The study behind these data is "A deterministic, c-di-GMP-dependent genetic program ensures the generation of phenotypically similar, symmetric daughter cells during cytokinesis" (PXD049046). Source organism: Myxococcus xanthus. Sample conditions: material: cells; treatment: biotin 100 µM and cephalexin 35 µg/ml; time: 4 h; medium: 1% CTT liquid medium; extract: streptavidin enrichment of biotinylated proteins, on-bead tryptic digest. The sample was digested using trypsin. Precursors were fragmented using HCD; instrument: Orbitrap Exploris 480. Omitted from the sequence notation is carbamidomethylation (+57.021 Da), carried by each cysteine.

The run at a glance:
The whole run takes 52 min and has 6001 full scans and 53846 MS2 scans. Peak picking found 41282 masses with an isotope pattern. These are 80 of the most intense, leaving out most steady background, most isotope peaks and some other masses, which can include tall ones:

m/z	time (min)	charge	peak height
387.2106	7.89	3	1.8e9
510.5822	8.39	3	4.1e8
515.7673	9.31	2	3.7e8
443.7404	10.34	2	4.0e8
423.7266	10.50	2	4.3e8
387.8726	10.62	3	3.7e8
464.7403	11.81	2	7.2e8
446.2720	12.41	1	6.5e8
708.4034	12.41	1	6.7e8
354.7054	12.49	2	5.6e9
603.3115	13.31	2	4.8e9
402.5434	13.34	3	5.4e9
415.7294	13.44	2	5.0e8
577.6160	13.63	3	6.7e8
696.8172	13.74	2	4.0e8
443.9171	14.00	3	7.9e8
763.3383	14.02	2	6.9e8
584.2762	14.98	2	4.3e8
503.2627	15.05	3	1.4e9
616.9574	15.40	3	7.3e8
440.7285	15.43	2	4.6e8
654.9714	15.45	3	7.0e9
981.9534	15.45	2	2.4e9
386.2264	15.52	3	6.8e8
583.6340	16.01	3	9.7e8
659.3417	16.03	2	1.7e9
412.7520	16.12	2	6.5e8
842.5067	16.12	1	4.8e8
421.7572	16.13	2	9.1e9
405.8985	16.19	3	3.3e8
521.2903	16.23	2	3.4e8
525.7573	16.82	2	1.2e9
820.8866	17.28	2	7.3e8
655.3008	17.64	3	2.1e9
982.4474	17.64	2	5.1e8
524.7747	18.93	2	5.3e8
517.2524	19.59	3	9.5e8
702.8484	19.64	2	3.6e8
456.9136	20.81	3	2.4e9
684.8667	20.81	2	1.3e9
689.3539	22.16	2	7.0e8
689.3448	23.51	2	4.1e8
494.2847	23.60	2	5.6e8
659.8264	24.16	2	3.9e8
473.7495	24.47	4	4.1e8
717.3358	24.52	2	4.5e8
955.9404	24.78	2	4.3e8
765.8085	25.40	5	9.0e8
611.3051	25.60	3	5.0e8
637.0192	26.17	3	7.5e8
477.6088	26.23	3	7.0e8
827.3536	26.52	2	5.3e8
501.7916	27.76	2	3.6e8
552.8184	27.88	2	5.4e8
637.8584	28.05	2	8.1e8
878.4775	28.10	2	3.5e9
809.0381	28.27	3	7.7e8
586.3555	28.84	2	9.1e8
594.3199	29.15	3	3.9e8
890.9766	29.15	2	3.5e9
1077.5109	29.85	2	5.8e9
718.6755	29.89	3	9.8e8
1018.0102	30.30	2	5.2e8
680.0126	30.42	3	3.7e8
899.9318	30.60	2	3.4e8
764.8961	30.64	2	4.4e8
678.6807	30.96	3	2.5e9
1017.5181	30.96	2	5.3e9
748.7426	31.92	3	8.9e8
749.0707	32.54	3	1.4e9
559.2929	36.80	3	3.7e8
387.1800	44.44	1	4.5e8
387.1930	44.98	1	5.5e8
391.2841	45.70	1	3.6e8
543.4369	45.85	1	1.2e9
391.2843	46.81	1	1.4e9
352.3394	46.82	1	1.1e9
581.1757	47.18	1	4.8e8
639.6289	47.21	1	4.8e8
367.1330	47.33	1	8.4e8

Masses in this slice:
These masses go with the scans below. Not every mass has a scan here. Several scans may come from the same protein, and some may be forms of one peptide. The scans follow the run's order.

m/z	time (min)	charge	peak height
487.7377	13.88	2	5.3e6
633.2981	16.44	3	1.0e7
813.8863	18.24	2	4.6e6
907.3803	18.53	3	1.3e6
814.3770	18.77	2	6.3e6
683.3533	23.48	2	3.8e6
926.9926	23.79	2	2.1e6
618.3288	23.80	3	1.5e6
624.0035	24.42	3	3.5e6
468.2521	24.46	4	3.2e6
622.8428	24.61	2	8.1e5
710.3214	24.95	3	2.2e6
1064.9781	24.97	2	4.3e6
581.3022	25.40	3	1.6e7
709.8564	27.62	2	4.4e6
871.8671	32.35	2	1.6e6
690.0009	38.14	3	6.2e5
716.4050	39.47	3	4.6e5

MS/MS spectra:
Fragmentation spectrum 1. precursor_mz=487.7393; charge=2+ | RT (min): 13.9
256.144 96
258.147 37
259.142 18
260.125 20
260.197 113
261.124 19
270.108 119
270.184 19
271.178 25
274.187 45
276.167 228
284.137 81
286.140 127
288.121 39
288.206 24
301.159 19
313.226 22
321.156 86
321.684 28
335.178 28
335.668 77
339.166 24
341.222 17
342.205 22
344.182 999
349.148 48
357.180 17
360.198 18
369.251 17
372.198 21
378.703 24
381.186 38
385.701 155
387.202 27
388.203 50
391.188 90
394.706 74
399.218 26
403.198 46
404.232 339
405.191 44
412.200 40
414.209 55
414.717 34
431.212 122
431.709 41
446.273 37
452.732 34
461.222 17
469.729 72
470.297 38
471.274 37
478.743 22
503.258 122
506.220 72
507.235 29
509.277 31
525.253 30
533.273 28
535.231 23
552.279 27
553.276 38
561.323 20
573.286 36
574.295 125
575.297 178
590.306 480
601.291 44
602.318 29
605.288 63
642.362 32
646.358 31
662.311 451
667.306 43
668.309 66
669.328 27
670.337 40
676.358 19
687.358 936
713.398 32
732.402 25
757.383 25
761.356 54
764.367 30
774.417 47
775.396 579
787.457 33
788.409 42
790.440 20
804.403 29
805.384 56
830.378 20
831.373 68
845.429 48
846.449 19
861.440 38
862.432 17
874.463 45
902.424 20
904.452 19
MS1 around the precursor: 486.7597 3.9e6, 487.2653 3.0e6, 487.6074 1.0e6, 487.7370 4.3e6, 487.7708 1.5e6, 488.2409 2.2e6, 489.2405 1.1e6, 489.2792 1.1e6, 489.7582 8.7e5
Candidate peptides:
#1 EGTPWQTR | confident
Fragment annotation: 344.182 [y5²⁺], 687.358 [y5], 590.306 [y4], 404.232 [y3], 276.167 [y2], 385.701 [y6-H2O²⁺], 270.108 [b3-H2O], 335.668 [y5-NH3²⁺], 394.706 [y6²⁺], 414.209 [y7-H2O²⁺], 845.429 [y7], 788.409 [y6], 412.200 [int PWQ], 670.337 [y5-NH3], 288.121 [b3], 573.286 [y4-NH3], 335.178 [y5-H2O²⁺], 387.202 [y3-NH3], 260.125 [a3], 259.142 [y2-NH3]

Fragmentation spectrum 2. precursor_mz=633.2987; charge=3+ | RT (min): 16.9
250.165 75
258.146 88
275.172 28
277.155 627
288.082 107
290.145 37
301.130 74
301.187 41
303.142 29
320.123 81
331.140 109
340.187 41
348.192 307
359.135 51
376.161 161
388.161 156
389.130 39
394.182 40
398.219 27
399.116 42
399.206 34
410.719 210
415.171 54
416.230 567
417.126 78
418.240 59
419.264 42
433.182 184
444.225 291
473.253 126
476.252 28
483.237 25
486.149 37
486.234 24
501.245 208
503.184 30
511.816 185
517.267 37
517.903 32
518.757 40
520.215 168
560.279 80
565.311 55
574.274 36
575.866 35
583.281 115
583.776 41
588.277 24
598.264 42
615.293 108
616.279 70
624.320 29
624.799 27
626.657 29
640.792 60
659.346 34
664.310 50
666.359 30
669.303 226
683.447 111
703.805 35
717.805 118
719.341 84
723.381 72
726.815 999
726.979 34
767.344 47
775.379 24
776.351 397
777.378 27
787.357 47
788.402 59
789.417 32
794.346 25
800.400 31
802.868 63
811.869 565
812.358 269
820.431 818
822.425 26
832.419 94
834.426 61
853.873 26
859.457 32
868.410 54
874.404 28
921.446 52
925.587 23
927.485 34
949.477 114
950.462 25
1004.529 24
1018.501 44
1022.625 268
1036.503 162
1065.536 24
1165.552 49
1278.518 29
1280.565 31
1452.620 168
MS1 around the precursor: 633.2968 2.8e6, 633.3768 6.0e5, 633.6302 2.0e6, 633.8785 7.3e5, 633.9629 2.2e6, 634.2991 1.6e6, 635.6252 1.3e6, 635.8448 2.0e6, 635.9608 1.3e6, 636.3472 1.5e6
Candidate peptides:
#1 YLAVNGDESEPGTFKDR | fairly confident
Fragment annotation: 820.431 [y7], 277.155 [b2], 348.192 [b3], 669.303 [y12²⁺], 410.719 [y7²⁺], 1036.503 [y9], 717.805 [y13-NH3²⁺], 583.281 [y10²⁺], 949.477 [y8], 723.381 [y6], 802.868 [y15-NH3²⁺], 640.792 [y11²⁺], 418.240 [y3], 565.311 [y4], 1165.552 [y10], 767.344 [y14-NH3²⁺], 1018.501 [y9-H2O], 518.757 [y9²⁺], 389.130 [int GDES], 290.145 [y2], 574.274 [y10-H2O²⁺], 1280.565 [y11], 666.359 [y5], 853.873 [b16-NH3²⁺]

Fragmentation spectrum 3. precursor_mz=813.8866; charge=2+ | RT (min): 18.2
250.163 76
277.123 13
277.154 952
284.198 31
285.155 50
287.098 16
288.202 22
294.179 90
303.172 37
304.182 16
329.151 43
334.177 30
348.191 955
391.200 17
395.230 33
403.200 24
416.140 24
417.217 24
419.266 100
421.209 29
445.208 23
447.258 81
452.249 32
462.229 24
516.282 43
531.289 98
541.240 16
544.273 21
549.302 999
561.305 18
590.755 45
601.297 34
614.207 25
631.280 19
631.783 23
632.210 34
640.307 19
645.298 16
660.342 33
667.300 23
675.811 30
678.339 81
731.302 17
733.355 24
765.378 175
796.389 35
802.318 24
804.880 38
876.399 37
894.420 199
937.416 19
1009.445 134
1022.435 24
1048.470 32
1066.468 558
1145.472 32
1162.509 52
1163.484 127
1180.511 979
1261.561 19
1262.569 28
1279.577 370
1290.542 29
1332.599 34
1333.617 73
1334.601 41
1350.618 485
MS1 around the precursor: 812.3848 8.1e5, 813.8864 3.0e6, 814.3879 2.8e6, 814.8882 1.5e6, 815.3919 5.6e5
Compared with scan 2, the neutral mass is about 271.12 Da lighter. The peaks in common include scan 2's b2 and b3. Moved by the same mass: that scan's y7 to 549.302 (y5 here), y9 to 765.378 (y7 here), y10 to 894.420 (y8 here), y11 to 1009.445 (y9 here).
Candidate peptides:
#1 YLAVNGDESEPGTFK | confident
Fragment annotation: 549.302 [y5], 1180.511 [y11], 348.191 [b3], 277.154 [b2], 1066.468 [y10], 1350.618 [y13], 1279.577 [y12], 894.420 [y8], 765.378 [y7], 1009.445 [y9], 1163.484 [y11-NH3], 419.266 [a4], 531.289 [y5-H2O], 294.179 [y2], 678.339 [y6], 447.258 [b4], 1162.509 [y11-H2O], 285.155 [int AVN], 590.755 [y11²⁺], 804.880 [precursor-H2O²⁺], 601.297 [b6-NH3], 1332.599 [y13-H2O], 395.230 [y3], 452.249 [y4], 284.198 [int LAV], 675.811 [y13²⁺], 1262.569 [y12-H2O 13C], 416.140 [int NGDE], 403.200 [int PGTF], 733.355 [b7], 667.300 [y13-NH3²⁺], 631.783 [y12-NH3²⁺], 544.273 [b5-NH3], 1261.561 [y12-H2O], 561.305 [b5], 287.098 [int NGD]

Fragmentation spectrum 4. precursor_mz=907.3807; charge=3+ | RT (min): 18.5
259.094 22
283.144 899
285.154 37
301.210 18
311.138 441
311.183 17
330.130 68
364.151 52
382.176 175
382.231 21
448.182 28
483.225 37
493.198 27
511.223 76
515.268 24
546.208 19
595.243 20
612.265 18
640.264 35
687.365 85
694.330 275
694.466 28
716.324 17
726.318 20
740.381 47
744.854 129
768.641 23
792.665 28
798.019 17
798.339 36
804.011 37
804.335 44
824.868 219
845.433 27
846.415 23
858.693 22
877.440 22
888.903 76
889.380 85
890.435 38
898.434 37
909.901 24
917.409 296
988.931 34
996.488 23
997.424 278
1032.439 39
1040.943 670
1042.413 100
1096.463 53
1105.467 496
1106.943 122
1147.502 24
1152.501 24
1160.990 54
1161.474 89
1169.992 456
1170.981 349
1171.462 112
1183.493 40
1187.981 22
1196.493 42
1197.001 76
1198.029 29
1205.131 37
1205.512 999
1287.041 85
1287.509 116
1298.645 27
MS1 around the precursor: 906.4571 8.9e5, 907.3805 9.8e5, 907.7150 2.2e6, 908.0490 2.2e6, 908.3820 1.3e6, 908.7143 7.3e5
Candidate peptides:
#1 FYAEESCGQCTPCREGTPWQTR | confident
Fragment annotation: 1205.512 [y20²⁺], 283.144 [a2], 1040.943 [y17²⁺], 1105.467 [y18²⁺], 1169.992 [y19²⁺], 311.138 [b2], 917.409 [y15²⁺], 997.424 [y16²⁺], 694.330 [y11²⁺], 824.868 [y13²⁺], 382.176 [b3], 744.854 [y12²⁺], 1161.474 [y19-NH3²⁺], 687.365 [y5], 1287.041 [y21²⁺], 1197.001 [y20-NH3²⁺], 511.223 [b4], 888.903 [y14²⁺], 330.130 [int AEE], 1160.990 [y19-H2O²⁺], 1096.463 [y18-H2O²⁺], 364.151 [int YAE], 1196.493 [y20-H2O²⁺], 1032.439 [y17-NH3²⁺], 483.225 [a4], 804.011 [y20³⁺], 640.264 [b5], 988.931 [y16-NH3²⁺], 493.198 [int YAEE], 845.433 [y7], 259.094 [int EE], 612.265 [a5]

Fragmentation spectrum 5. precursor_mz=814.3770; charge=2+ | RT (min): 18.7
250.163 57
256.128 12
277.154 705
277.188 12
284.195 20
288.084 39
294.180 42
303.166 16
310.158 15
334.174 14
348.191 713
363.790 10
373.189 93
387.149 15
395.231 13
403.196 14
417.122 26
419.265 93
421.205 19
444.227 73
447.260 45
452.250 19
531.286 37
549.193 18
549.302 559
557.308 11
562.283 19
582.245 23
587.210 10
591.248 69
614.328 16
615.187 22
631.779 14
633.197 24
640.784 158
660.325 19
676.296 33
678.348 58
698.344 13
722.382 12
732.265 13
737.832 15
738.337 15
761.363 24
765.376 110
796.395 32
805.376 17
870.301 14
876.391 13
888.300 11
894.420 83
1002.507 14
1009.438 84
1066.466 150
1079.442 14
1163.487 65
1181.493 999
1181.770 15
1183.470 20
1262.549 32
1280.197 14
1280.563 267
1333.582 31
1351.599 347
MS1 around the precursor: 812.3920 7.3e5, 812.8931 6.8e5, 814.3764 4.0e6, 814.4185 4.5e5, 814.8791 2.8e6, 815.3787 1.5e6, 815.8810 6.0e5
Against scan 3, this peptide measures about 0.98 Da heavier. The peaks in common include that scan's y3, y4, y5, y6, y7, y8, y9 and y10. Shifted by that mass, divided by the ion's charge: that scan's b5 to 562.283, y11 to 1181.493, y11²⁺ to 591.248, y12 to 1280.563, y13 to 1351.599.
Candidate peptides:
#1 YLAVN[+0.9840]GDESEPGTFK | confident
Fragment annotation: 1181.493 [y11], 348.191 [b3], 277.154 [b2], 549.302 [y5], 1351.599 [y13], 1280.563 [y12], 640.784 [y12²⁺], 1066.466 [y10], 765.376 [y7], 419.265 [a4], 1009.438 [y9], 894.420 [y8], 591.248 [y11²⁺], 1163.487 [y11-H2O], 678.348 [y6], 447.260 [b4], 294.180 [y2], 288.084 [int N[+0.9840]GD], 531.286 [y5-H2O], 676.296 [y13²⁺], 1262.549 [y12-H2O], 1333.582 [y13-H2O], 417.122 [int N[+0.9840]GDE], 582.245 [y11-H2O²⁺], 284.195 [int LAV], 562.283 [b5], 452.250 [y4], 805.376 [precursor-H2O²⁺], 387.149 [int VN[+0.9840]GD], 1079.442 [b10], 403.196 [int PGTF], 631.779 [y12-H2O²⁺], 395.231 [y3], 256.128 [int PGT]

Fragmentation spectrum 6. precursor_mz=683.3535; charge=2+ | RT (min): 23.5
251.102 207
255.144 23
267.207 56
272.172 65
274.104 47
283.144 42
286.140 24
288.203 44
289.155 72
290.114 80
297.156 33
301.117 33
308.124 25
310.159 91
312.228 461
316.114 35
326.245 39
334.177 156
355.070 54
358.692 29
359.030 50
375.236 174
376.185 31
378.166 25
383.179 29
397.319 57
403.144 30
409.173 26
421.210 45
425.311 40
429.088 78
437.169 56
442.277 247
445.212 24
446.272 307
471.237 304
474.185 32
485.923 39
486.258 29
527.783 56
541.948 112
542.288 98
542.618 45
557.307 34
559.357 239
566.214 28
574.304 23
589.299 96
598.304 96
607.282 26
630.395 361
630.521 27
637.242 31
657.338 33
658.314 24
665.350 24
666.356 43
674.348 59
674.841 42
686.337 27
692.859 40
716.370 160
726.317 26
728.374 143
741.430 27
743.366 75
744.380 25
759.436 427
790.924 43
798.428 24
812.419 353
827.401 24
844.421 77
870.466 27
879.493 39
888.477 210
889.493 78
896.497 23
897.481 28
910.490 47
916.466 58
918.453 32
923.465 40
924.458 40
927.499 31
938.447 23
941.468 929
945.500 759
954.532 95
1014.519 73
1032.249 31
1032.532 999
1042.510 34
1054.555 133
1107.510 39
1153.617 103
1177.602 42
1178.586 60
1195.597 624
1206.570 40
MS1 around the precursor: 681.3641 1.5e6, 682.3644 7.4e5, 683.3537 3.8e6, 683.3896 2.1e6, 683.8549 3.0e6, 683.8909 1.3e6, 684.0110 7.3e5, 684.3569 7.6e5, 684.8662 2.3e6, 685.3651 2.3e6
Candidate peptides:
#1 AVYSGEEALASLR | confident
Fragment annotation: 1032.532 [y10], 945.500 [y9], 1195.597 [y11], 759.436 [y7], 630.395 [y6], 446.272 [y4], 559.357 [y5], 888.477 [y8], 251.102 [int YS], 375.236 [y3], 334.177 [b3], 589.299 [y11-H2O²⁺], 598.304 [y11²⁺], 290.114 [int YSG-H2O], 1014.519 [y10-H2O], 674.348 [precursor-H2O²⁺], 437.169 [int YSGE], 274.104 [int SGE], 421.210 [b4], 288.203 [y2], 674.841 [precursor-NH3²⁺], 316.114 [int GEE], 927.499 [y9-H2O], 403.144 [int SGEE], 870.466 [y8-H2O], 741.430 [y7-H2O], 308.124 [int YSG]
Probably co-isolated: LVVLPTGEDPVAR [z=2] - 312.228 [b3], 425.311 [b4], 442.277 [y4], 557.307 [y5], 743.366 [y7], 844.421 [y8], 941.468 [y9], 1054.555 [y10], 1153.617 [y11]

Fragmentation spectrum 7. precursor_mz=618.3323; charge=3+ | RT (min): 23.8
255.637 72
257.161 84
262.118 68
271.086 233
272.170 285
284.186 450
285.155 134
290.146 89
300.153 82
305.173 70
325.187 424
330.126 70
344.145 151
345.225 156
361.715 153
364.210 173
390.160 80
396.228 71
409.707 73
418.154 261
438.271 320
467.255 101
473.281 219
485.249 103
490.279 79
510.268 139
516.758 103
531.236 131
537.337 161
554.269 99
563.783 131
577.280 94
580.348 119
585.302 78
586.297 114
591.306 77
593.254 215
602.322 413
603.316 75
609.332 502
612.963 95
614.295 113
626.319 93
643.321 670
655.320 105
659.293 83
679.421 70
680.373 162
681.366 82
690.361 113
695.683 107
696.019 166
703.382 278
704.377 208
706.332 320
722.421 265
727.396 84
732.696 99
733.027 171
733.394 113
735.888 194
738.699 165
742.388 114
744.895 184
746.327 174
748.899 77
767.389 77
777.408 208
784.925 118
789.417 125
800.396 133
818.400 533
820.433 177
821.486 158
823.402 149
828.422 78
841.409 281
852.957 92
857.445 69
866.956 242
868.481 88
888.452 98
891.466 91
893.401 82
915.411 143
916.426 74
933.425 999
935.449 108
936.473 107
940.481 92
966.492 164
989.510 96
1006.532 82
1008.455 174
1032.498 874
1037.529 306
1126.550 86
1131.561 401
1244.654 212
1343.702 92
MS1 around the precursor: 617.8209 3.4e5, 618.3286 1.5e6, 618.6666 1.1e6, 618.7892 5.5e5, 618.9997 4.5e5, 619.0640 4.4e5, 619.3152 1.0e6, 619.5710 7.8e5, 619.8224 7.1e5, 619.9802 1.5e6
Candidate peptides:
#1 AAAAPQVLVVDDTEQVAR | confident
Fragment annotation: 933.425 [y8], 1032.498 [y9], 818.400 [y7], 609.332 [b7], 325.187 [int PQV], 602.322 [y5], 1131.561 [y10], 438.271 [int PQVL], 703.382 [y6], 722.421 [b8], 473.281 [y4], 1244.654 [y11], 820.433 [y15²⁺], 537.337 [int PQVLV], 821.486 [b9], 345.225 [y3], 915.411 [y8-H2O], 510.268 [b6], 285.155 [b4], 800.396 [y7-H2O], 784.925 [y14²⁺], 516.758 [y9²⁺], 1343.702 [y12], 891.466 [y17²⁺], 727.396 [y13-H2O²⁺], 257.161 [a4], 585.302 [y5-NH3], 409.707 [y7²⁺], 330.126 [int VDD]

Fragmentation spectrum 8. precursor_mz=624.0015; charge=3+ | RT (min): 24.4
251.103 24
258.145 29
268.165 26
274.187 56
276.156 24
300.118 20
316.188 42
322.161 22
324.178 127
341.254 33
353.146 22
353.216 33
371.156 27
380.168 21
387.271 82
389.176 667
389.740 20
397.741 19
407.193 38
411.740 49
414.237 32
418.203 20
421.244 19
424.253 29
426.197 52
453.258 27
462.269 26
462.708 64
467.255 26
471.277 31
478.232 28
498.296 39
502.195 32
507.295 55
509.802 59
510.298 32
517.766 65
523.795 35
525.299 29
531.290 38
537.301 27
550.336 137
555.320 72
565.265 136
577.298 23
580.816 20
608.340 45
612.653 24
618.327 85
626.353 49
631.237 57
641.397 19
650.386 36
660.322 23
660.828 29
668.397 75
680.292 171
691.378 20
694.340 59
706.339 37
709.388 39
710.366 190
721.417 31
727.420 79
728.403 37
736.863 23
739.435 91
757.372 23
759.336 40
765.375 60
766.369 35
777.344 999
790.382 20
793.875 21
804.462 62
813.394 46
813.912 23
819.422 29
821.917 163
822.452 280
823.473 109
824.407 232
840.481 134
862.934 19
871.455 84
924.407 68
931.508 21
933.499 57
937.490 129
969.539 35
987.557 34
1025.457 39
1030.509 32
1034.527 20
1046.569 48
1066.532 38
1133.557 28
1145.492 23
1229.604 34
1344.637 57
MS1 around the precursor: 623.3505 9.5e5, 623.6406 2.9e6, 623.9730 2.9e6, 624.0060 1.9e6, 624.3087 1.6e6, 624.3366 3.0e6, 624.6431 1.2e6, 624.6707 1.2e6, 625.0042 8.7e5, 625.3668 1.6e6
Candidate peptides:
#1 KVLGKDYELNCYLVR | confident
Fragment annotation: 824.407 [y6], 710.366 [y5], 821.917 [y13²⁺], 550.336 [y4], 937.490 [y7], 618.327 [precursor-NH3³⁺], 871.455 [y14²⁺], 387.271 [y3], 804.462 [b7], 765.375 [y12²⁺], 1344.637 [y10], 933.499 [b8], 274.187 [y2], 813.394 [y13-NH3²⁺], 1066.532 [y8], 407.193 [int KDY], 523.795 [b9²⁺], 1229.604 [y9], 341.254 [b3], 414.237 [int LGKD], 660.828 [b11²⁺], 467.255 [b8²⁺], 736.863 [y11²⁺], 580.816 [b10²⁺], 641.397 [b6], 862.934 [y14-NH3²⁺]

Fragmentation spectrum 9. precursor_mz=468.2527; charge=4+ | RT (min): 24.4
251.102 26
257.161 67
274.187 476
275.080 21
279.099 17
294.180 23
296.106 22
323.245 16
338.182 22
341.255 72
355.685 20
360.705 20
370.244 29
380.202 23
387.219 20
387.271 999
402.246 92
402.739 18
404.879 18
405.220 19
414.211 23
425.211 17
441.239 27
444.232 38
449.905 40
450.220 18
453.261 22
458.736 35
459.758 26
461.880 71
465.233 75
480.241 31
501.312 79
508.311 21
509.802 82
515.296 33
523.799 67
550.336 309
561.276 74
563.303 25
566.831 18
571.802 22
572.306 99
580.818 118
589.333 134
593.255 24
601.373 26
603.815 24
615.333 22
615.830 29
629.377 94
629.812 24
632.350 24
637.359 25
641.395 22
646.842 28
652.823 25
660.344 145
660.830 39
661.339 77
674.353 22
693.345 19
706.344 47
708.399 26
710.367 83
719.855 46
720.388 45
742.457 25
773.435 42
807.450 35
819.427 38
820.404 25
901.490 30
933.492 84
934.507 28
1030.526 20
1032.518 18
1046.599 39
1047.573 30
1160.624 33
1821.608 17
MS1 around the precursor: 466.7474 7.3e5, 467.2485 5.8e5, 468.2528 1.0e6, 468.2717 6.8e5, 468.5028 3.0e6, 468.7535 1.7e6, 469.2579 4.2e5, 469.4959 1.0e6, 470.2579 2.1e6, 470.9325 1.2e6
The same neutral mass as scan 8, at another charge and at about the same time. Shared peaks include that scan's b8, b9²⁺, b10²⁺, b11²⁺, y2, y3, y4 and y5.
Candidate peptides:
#1 KVLGKDYELNCYLVR | confident
Fragment annotation: 387.271 [y3], 274.187 [y2], 550.336 [y4], 580.818 [b10²⁺], 572.306 [b10-NH3²⁺], 933.492 [b8], 710.367 [y5], 341.255 [b3], 523.799 [b9²⁺], 257.161 [y2-NH3], 660.830 [b11²⁺], 1046.599 [b9], 458.736 [b8-NH3²⁺], 1160.624 [b10], 370.244 [y3-NH3], 251.102 [int DY-CO], 641.395 [b6], 275.080 [int NC], 355.685 [y5²⁺], 693.345 [y5-NH3], 402.739 [b7²⁺], 279.099 [int DY], 323.245 [b3-H2O]
Probably co-isolated: RGAEFVIQVGAVR [z=3] - 402.246 [y4], 414.211 [b4], 501.312 [y5], 561.276 [b5], 629.377 [y6], 660.344 [b6], 742.457 [y7], 773.435 [b7], 901.490 [b8]

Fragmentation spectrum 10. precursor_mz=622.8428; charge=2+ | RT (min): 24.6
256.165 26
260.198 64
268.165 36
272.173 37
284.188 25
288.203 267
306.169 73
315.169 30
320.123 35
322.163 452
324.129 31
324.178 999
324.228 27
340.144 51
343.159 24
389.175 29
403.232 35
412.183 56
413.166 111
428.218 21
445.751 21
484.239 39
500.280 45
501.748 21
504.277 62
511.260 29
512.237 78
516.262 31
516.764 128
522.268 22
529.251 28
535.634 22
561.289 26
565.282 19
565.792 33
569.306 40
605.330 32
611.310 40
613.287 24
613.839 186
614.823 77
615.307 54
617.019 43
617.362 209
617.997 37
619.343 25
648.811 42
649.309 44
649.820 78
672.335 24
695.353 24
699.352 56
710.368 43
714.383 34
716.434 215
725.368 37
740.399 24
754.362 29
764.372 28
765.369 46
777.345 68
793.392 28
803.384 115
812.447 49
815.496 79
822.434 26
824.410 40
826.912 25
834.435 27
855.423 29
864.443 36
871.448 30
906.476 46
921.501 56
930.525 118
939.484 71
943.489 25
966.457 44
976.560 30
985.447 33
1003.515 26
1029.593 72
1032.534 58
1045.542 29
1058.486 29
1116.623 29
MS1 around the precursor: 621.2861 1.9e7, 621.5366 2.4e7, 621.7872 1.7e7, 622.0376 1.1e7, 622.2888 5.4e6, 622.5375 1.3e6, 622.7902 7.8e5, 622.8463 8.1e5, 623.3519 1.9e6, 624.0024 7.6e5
Candidate peptides:
#1 QSVDVVLTDIR | confident
Fragment annotation: 288.203 [y2], 716.434 [y6], 617.362 [y5], 613.839 [precursor-H2O²⁺], 930.525 [y8], 413.166 [b4-NH3], 815.496 [y7], 512.237 [b5-NH3], 1029.593 [y9], 939.484 [b9-H2O], 504.277 [y4], 412.183 [b4-H2O], 611.310 [b6-NH3], 403.232 [y3], 315.169 [b3], 1116.623 [y10]

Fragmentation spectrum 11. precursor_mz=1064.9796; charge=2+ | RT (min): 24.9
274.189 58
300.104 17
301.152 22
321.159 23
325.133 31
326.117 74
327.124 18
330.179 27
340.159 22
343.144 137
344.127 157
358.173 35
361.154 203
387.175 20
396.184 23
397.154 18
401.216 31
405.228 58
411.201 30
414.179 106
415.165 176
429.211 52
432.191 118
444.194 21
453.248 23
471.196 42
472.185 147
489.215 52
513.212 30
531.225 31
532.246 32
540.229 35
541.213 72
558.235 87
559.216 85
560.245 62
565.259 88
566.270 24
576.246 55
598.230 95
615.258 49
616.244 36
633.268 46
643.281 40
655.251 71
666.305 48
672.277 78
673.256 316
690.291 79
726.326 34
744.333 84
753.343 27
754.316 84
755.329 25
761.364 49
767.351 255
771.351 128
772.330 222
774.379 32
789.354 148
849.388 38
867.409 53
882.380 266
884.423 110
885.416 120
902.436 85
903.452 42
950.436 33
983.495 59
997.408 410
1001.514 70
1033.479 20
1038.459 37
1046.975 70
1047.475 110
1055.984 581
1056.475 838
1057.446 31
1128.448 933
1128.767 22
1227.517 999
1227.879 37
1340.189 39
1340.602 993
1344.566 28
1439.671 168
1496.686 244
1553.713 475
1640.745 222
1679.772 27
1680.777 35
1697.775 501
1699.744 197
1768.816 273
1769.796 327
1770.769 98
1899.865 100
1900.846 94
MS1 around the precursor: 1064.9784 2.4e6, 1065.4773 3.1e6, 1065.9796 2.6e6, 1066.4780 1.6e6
Candidate peptides:
#1 QTMAGSGGVIVMDDTTCMVR | confident
Fragment annotation: 1227.517 [y10], 1340.602 [y11], 1128.448 [y9], 1056.475 [precursor-NH3²⁺], 1055.984 [precursor-H2O²⁺], 1697.775 [y16], 1553.713 [y14], 997.408 [y8], 673.256 [b8-NH3], 1768.816 [y17], 882.380 [y7], 767.351 [y6], 1496.686 [y13], 1640.745 [y15], 772.330 [b9-NH3], 361.154 [b3], 415.165 [b4-NH3], 1439.671 [y12], 344.127 [b3-NH3], 789.354 [b9], 472.185 [b5-NH3], 343.144 [b3-H2O], 771.351 [b9-H2O], 885.416 [b10-NH3], 432.191 [b4], 884.423 [b10-H2O], 414.179 [b4-H2O], 1899.865 [y18], 565.259 [y4], 558.235 [b6-H2O], 559.216 [b6-NH3], 902.436 [b10], 690.291 [b8], 672.277 [b8-H2O], 1001.514 [b11], 983.495 [b11-H2O], 274.189 [y2], 405.228 [y3], 576.246 [b6], 489.215 [b5], 615.258 [b7-H2O], 761.364 [a9], 666.305 [y5], 633.268 [b7], 471.196 [b5-H2O], 849.388 [y16²⁺], 616.244 [b7-NH3], 1680.777 [y16-H2O 13C], 950.436 [y18²⁺], 1679.772 [y16-H2O], 301.152 [int SGGV]

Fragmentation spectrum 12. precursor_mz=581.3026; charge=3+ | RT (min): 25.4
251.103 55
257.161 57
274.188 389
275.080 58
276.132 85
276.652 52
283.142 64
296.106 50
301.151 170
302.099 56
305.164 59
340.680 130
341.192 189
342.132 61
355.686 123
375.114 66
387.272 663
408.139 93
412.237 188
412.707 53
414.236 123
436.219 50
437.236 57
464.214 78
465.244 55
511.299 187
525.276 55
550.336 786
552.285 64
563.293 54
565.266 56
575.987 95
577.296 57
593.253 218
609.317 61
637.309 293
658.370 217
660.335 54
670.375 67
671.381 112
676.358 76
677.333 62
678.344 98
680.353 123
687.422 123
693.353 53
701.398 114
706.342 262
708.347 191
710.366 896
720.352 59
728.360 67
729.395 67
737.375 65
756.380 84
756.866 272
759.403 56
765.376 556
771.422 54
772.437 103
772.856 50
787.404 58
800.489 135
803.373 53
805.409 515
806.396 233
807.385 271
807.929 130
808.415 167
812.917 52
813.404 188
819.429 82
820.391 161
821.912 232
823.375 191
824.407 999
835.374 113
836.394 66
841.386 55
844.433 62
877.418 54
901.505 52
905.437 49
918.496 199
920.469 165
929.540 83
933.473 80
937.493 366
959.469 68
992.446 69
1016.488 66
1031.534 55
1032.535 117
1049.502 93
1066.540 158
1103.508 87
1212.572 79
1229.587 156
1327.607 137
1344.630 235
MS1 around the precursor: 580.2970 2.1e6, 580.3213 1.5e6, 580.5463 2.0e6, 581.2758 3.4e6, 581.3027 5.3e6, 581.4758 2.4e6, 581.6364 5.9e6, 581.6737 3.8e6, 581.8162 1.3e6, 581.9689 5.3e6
Against scan 9, this peptide measures about 128.10 Da lighter. Shared peaks include that scan's y2, y3, y4, y5 and y5²⁺. Shifted by that mass: scan 9's b8 to 805.409 (b7 here), b9 to 918.496 (b8 here), b10 to 1032.535 (b9 here).
Candidate peptides:
#1 VLGKDYELNCYLVR | confident
Fragment annotation: 824.407 [y6], 710.366 [y5], 550.336 [y4], 387.272 [y3], 765.376 [y12²⁺], 805.409 [b7], 274.188 [y2], 937.493 [y7], 756.866 [y12-NH3²⁺], 807.385 [y6-NH3], 1344.630 [y10], 821.912 [y13²⁺], 918.496 [b8], 813.404 [y13-NH3²⁺], 301.151 [int GKD], 920.469 [y7-NH3], 1066.540 [y8], 1229.587 [y9], 1327.607 [y10-NH3], 414.236 [int LGKD], 355.686 [y5²⁺], 1032.535 [b9], 1049.502 [y8-NH3], 408.139 [int DYE], 756.380 [y12-H2O²⁺], 1212.572 [y9-NH3], 464.214 [int GKDY], 676.358 [b6], 728.360 [y11-NH3²⁺], 275.080 [int NC], 787.404 [b7-H2O], 257.161 [y2-NH3], 412.707 [y6²⁺], 812.917 [y13-H2O²⁺]
Probably co-isolated: FREFGADADLVHPDEVSGDDAFVAHGK [z=5] - 341.192 [y3], 511.299 [y5], 637.309 [b5], 658.370 [y6], 708.347 [b6], 823.375 [b7], 844.433 [y8], 1103.508 [y11]

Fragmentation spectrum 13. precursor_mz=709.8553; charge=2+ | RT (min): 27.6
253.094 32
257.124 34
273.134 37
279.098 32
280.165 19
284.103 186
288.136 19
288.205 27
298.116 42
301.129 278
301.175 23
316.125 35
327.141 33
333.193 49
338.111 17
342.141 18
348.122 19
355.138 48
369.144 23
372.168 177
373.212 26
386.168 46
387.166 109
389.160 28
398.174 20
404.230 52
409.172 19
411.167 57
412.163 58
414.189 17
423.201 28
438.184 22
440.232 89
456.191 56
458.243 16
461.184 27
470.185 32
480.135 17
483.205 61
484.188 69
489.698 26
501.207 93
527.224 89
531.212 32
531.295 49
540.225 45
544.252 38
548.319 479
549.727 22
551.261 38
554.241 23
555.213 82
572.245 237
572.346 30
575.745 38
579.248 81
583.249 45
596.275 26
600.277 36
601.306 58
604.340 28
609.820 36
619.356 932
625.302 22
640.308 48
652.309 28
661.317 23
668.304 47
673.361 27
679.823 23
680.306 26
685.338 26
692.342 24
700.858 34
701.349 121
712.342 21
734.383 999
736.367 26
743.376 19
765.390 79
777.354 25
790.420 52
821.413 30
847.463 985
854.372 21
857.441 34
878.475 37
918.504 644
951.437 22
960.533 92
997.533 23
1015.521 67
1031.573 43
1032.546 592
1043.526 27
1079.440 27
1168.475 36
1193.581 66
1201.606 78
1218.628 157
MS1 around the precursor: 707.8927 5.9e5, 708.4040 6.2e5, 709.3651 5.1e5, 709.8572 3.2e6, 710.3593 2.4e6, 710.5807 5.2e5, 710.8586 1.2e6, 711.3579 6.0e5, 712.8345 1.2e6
Candidate peptides:
#1 AEWNALDAPYLR | confident
Fragment annotation: 734.383 [y6], 847.463 [y7], 619.356 [y5], 918.504 [y8], 1032.546 [y9], 548.319 [y4], 301.129 [int WN], 572.245 [b5], 372.168 [int WNA], 1218.628 [y10], 701.349 [precursor-NH3²⁺], 387.166 [b3], 501.207 [b4], 1201.606 [y10-NH3], 484.188 [b4-NH3], 1015.521 [y9-NH3], 601.306 [y10-NH3²⁺], 531.295 [y4-NH3], 668.304 [b6-NH3], 544.252 [a5], 273.134 [int WN-CO], 609.820 [y10²⁺], 700.858 [precursor-H2O²⁺], 288.205 [y2], 554.241 [b5-H2O], 854.372 [b8-NH3]

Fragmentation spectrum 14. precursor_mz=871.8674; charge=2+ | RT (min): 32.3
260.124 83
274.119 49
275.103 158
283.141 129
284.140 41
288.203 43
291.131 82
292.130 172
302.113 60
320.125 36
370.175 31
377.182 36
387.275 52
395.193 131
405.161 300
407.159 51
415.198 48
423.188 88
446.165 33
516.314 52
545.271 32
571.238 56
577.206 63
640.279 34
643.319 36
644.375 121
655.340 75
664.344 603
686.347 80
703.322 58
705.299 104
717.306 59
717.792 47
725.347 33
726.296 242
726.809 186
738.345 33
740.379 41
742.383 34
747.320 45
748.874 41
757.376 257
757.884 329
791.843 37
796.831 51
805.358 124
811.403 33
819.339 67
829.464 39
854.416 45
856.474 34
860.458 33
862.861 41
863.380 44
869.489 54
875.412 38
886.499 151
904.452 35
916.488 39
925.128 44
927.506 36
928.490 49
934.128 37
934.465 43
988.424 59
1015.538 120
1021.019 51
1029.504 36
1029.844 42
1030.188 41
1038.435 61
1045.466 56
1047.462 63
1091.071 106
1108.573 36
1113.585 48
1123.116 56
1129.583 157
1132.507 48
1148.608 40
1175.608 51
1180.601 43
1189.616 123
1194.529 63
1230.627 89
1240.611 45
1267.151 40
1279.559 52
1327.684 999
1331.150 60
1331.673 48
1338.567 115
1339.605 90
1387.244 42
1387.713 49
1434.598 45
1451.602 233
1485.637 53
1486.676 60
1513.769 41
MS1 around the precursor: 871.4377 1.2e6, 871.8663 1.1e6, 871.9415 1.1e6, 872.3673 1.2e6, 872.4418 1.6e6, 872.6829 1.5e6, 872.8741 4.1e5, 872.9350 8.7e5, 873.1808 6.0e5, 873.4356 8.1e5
Candidate peptides:
#1 CPFGDKPWGSFGDWS | confident
Fragment annotation: 405.161 [b3], 726.296 [b13²⁺], 1451.602 [b13], 292.130 [y2], 1338.567 [y12], 705.299 [b6], 819.339 [b14²⁺], 577.206 [b5], 1038.435 [y9], 988.424 [b8], 717.306 [b13-H2O²⁺], 1045.466 [b9], 1485.637 [y13], 1279.559 [b11], 407.159 [y3], 274.119 [y2-H2O], 1132.507 [b10], 717.792 [b13-NH3²⁺], 1434.598 [b13-NH3], 862.861 [precursor-H2O²⁺], 791.843 [y14²⁺], 320.125 [int FGD], 640.279 [b11²⁺], 446.165 [y4-H2O], 545.271 [int PFGDK]
Probably co-isolated: DIWPTNEEIQEVIR [z=2] - 288.203 [y2], 415.198 [b3], 516.314 [y4], 644.375 [y5], 886.499 [y7], 1015.538 [y8], 1129.583 [y9], 1230.627 [y10], 1327.684 [y11], 1513.769 [y12]

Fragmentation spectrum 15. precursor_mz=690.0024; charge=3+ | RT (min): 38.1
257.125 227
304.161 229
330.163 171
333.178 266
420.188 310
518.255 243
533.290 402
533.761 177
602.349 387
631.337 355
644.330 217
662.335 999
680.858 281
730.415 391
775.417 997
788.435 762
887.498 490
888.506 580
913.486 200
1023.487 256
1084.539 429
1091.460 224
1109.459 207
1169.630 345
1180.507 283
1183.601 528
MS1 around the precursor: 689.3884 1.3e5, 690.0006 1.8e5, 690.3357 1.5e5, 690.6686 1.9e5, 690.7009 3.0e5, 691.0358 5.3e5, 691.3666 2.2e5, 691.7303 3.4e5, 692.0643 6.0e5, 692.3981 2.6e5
Candidate peptides:
#1 GAGAYICGEETALLESLEGK | fairly confident
Fragment annotation: 662.335 [y6], 775.417 [y7], 888.506 [y8], 533.290 [y5], 420.188 [b5], 1180.507 [b12], 333.178 [y3], 257.125 [b4], 1091.460 [b11-H2O], 644.330 [y6-H2O], 1109.459 [b11]
Probably co-isolated: KDLQQAVDDAVVWGVLDAK [z=3] - 602.349 [y6], 788.435 [y7], 887.498 [y8], 1183.601 [b11]

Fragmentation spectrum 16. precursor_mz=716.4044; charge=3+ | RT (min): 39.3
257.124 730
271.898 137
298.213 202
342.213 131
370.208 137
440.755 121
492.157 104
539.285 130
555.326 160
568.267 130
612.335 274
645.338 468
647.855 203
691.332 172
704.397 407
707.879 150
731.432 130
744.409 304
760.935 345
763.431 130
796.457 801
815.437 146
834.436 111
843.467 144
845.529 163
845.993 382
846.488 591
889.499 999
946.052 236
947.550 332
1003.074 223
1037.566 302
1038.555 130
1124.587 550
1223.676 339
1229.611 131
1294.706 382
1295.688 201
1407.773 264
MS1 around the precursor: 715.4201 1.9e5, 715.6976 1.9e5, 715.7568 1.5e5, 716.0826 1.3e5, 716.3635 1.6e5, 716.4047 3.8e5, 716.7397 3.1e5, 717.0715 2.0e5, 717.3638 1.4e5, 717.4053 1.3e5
Candidate peptides:
#1 AANLSVAIIAVSGHVVPEMLR | confident
Fragment annotation: 889.499 [y17²⁺], 796.457 [y15²⁺], 257.124 [b3], 846.488 [y16²⁺ 13C], 1124.587 [y10], 645.338 [y5], 704.397 [y13²⁺], 1294.706 [y12], 845.993 [y16²⁺], 760.935 [y14²⁺], 1223.676 [y11], 744.409 [y6], 1037.566 [y9], 612.335 [y11²⁺], 1407.773 [y13], 946.052 [y18²⁺], 1003.074 [y19²⁺], 647.855 [y12²⁺], 298.213 [int AII], 843.467 [y7], 370.208 [b4], 342.213 [a4], 539.285 [b6-NH3]

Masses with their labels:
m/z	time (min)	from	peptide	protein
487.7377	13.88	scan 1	EGTPWQTR	NADH-quinone oxidoreductase subunit F (Q1DDC8)
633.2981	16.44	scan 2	YLAVNGDESEPGTFKDR	NADH-quinone oxidoreductase subunit F (Q1DDC8)
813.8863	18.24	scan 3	YLAVNGDESEPGTFK	NADH-quinone oxidoreductase subunit F (Q1DDC8)
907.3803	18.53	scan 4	FYAEESCGQCTPCREGTPWQTR	NADH-quinone oxidoreductase subunit F (Q1DDC8)
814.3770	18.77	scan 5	YLAVN[+0.9840]GDESEPGTFK	NADH-quinone oxidoreductase subunit F (Q1DDC8)
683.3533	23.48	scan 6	AVYSGEEALASLR	redD
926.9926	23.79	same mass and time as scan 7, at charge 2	AAAAPQVLVVDDTEQVAR	redD
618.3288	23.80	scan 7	AAAAPQVLVVDDTEQVAR	redD
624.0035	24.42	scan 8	KVLGKDYELNCYLVR	NADH-quinone oxidoreductase subunit F (Q1DDC8)
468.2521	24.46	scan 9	KVLGKDYELNCYLVR	NADH-quinone oxidoreductase subunit F (Q1DDC8)
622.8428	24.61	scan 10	QSVDVVLTDIR	redD
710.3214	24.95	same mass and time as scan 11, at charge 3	QTMAGSGGVIVMDDTTCMVR	NADH-quinone oxidoreductase subunit F (Q1DDC8)
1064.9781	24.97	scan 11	QTMAGSGGVIVMDDTTCMVR	NADH-quinone oxidoreductase subunit F (Q1DDC8)
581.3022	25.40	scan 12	VLGKDYELNCYLVR	NADH-quinone oxidoreductase subunit F (Q1DDC8)
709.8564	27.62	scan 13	AEWNALDAPYLR	Iron-containing redox enzyme family protein (A0A7Y4IG14)
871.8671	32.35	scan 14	CPFGDKPWGSFGDWS	NADH-quinone oxidoreductase subunit F (Q1DDC8)
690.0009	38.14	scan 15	GAGAYICGEETALLESLEGK	NADH-quinone oxidoreductase subunit F (Q1DDC8)
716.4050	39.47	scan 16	AANLSVAIIAVSGHVVPEMLR	redD

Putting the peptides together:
- Scans 1, 2, 3, 4, 5, 8, 9, 11, 12, 14 and 15: 9 peptides of NADH-quinone oxidoreductase subunit F (MXAN_1085, Q1DDC8). These scans cover residues 82-98, 155-189, 316-335, 343-364 and 432-446 of its 446 residues.
- Scans 6, 7, 10 and 16: 4 peptides of RedD (redD, Q5U9F5). These scans cover residues 52-62, 124-141, 156-168 and 195-215 of its 255 residues.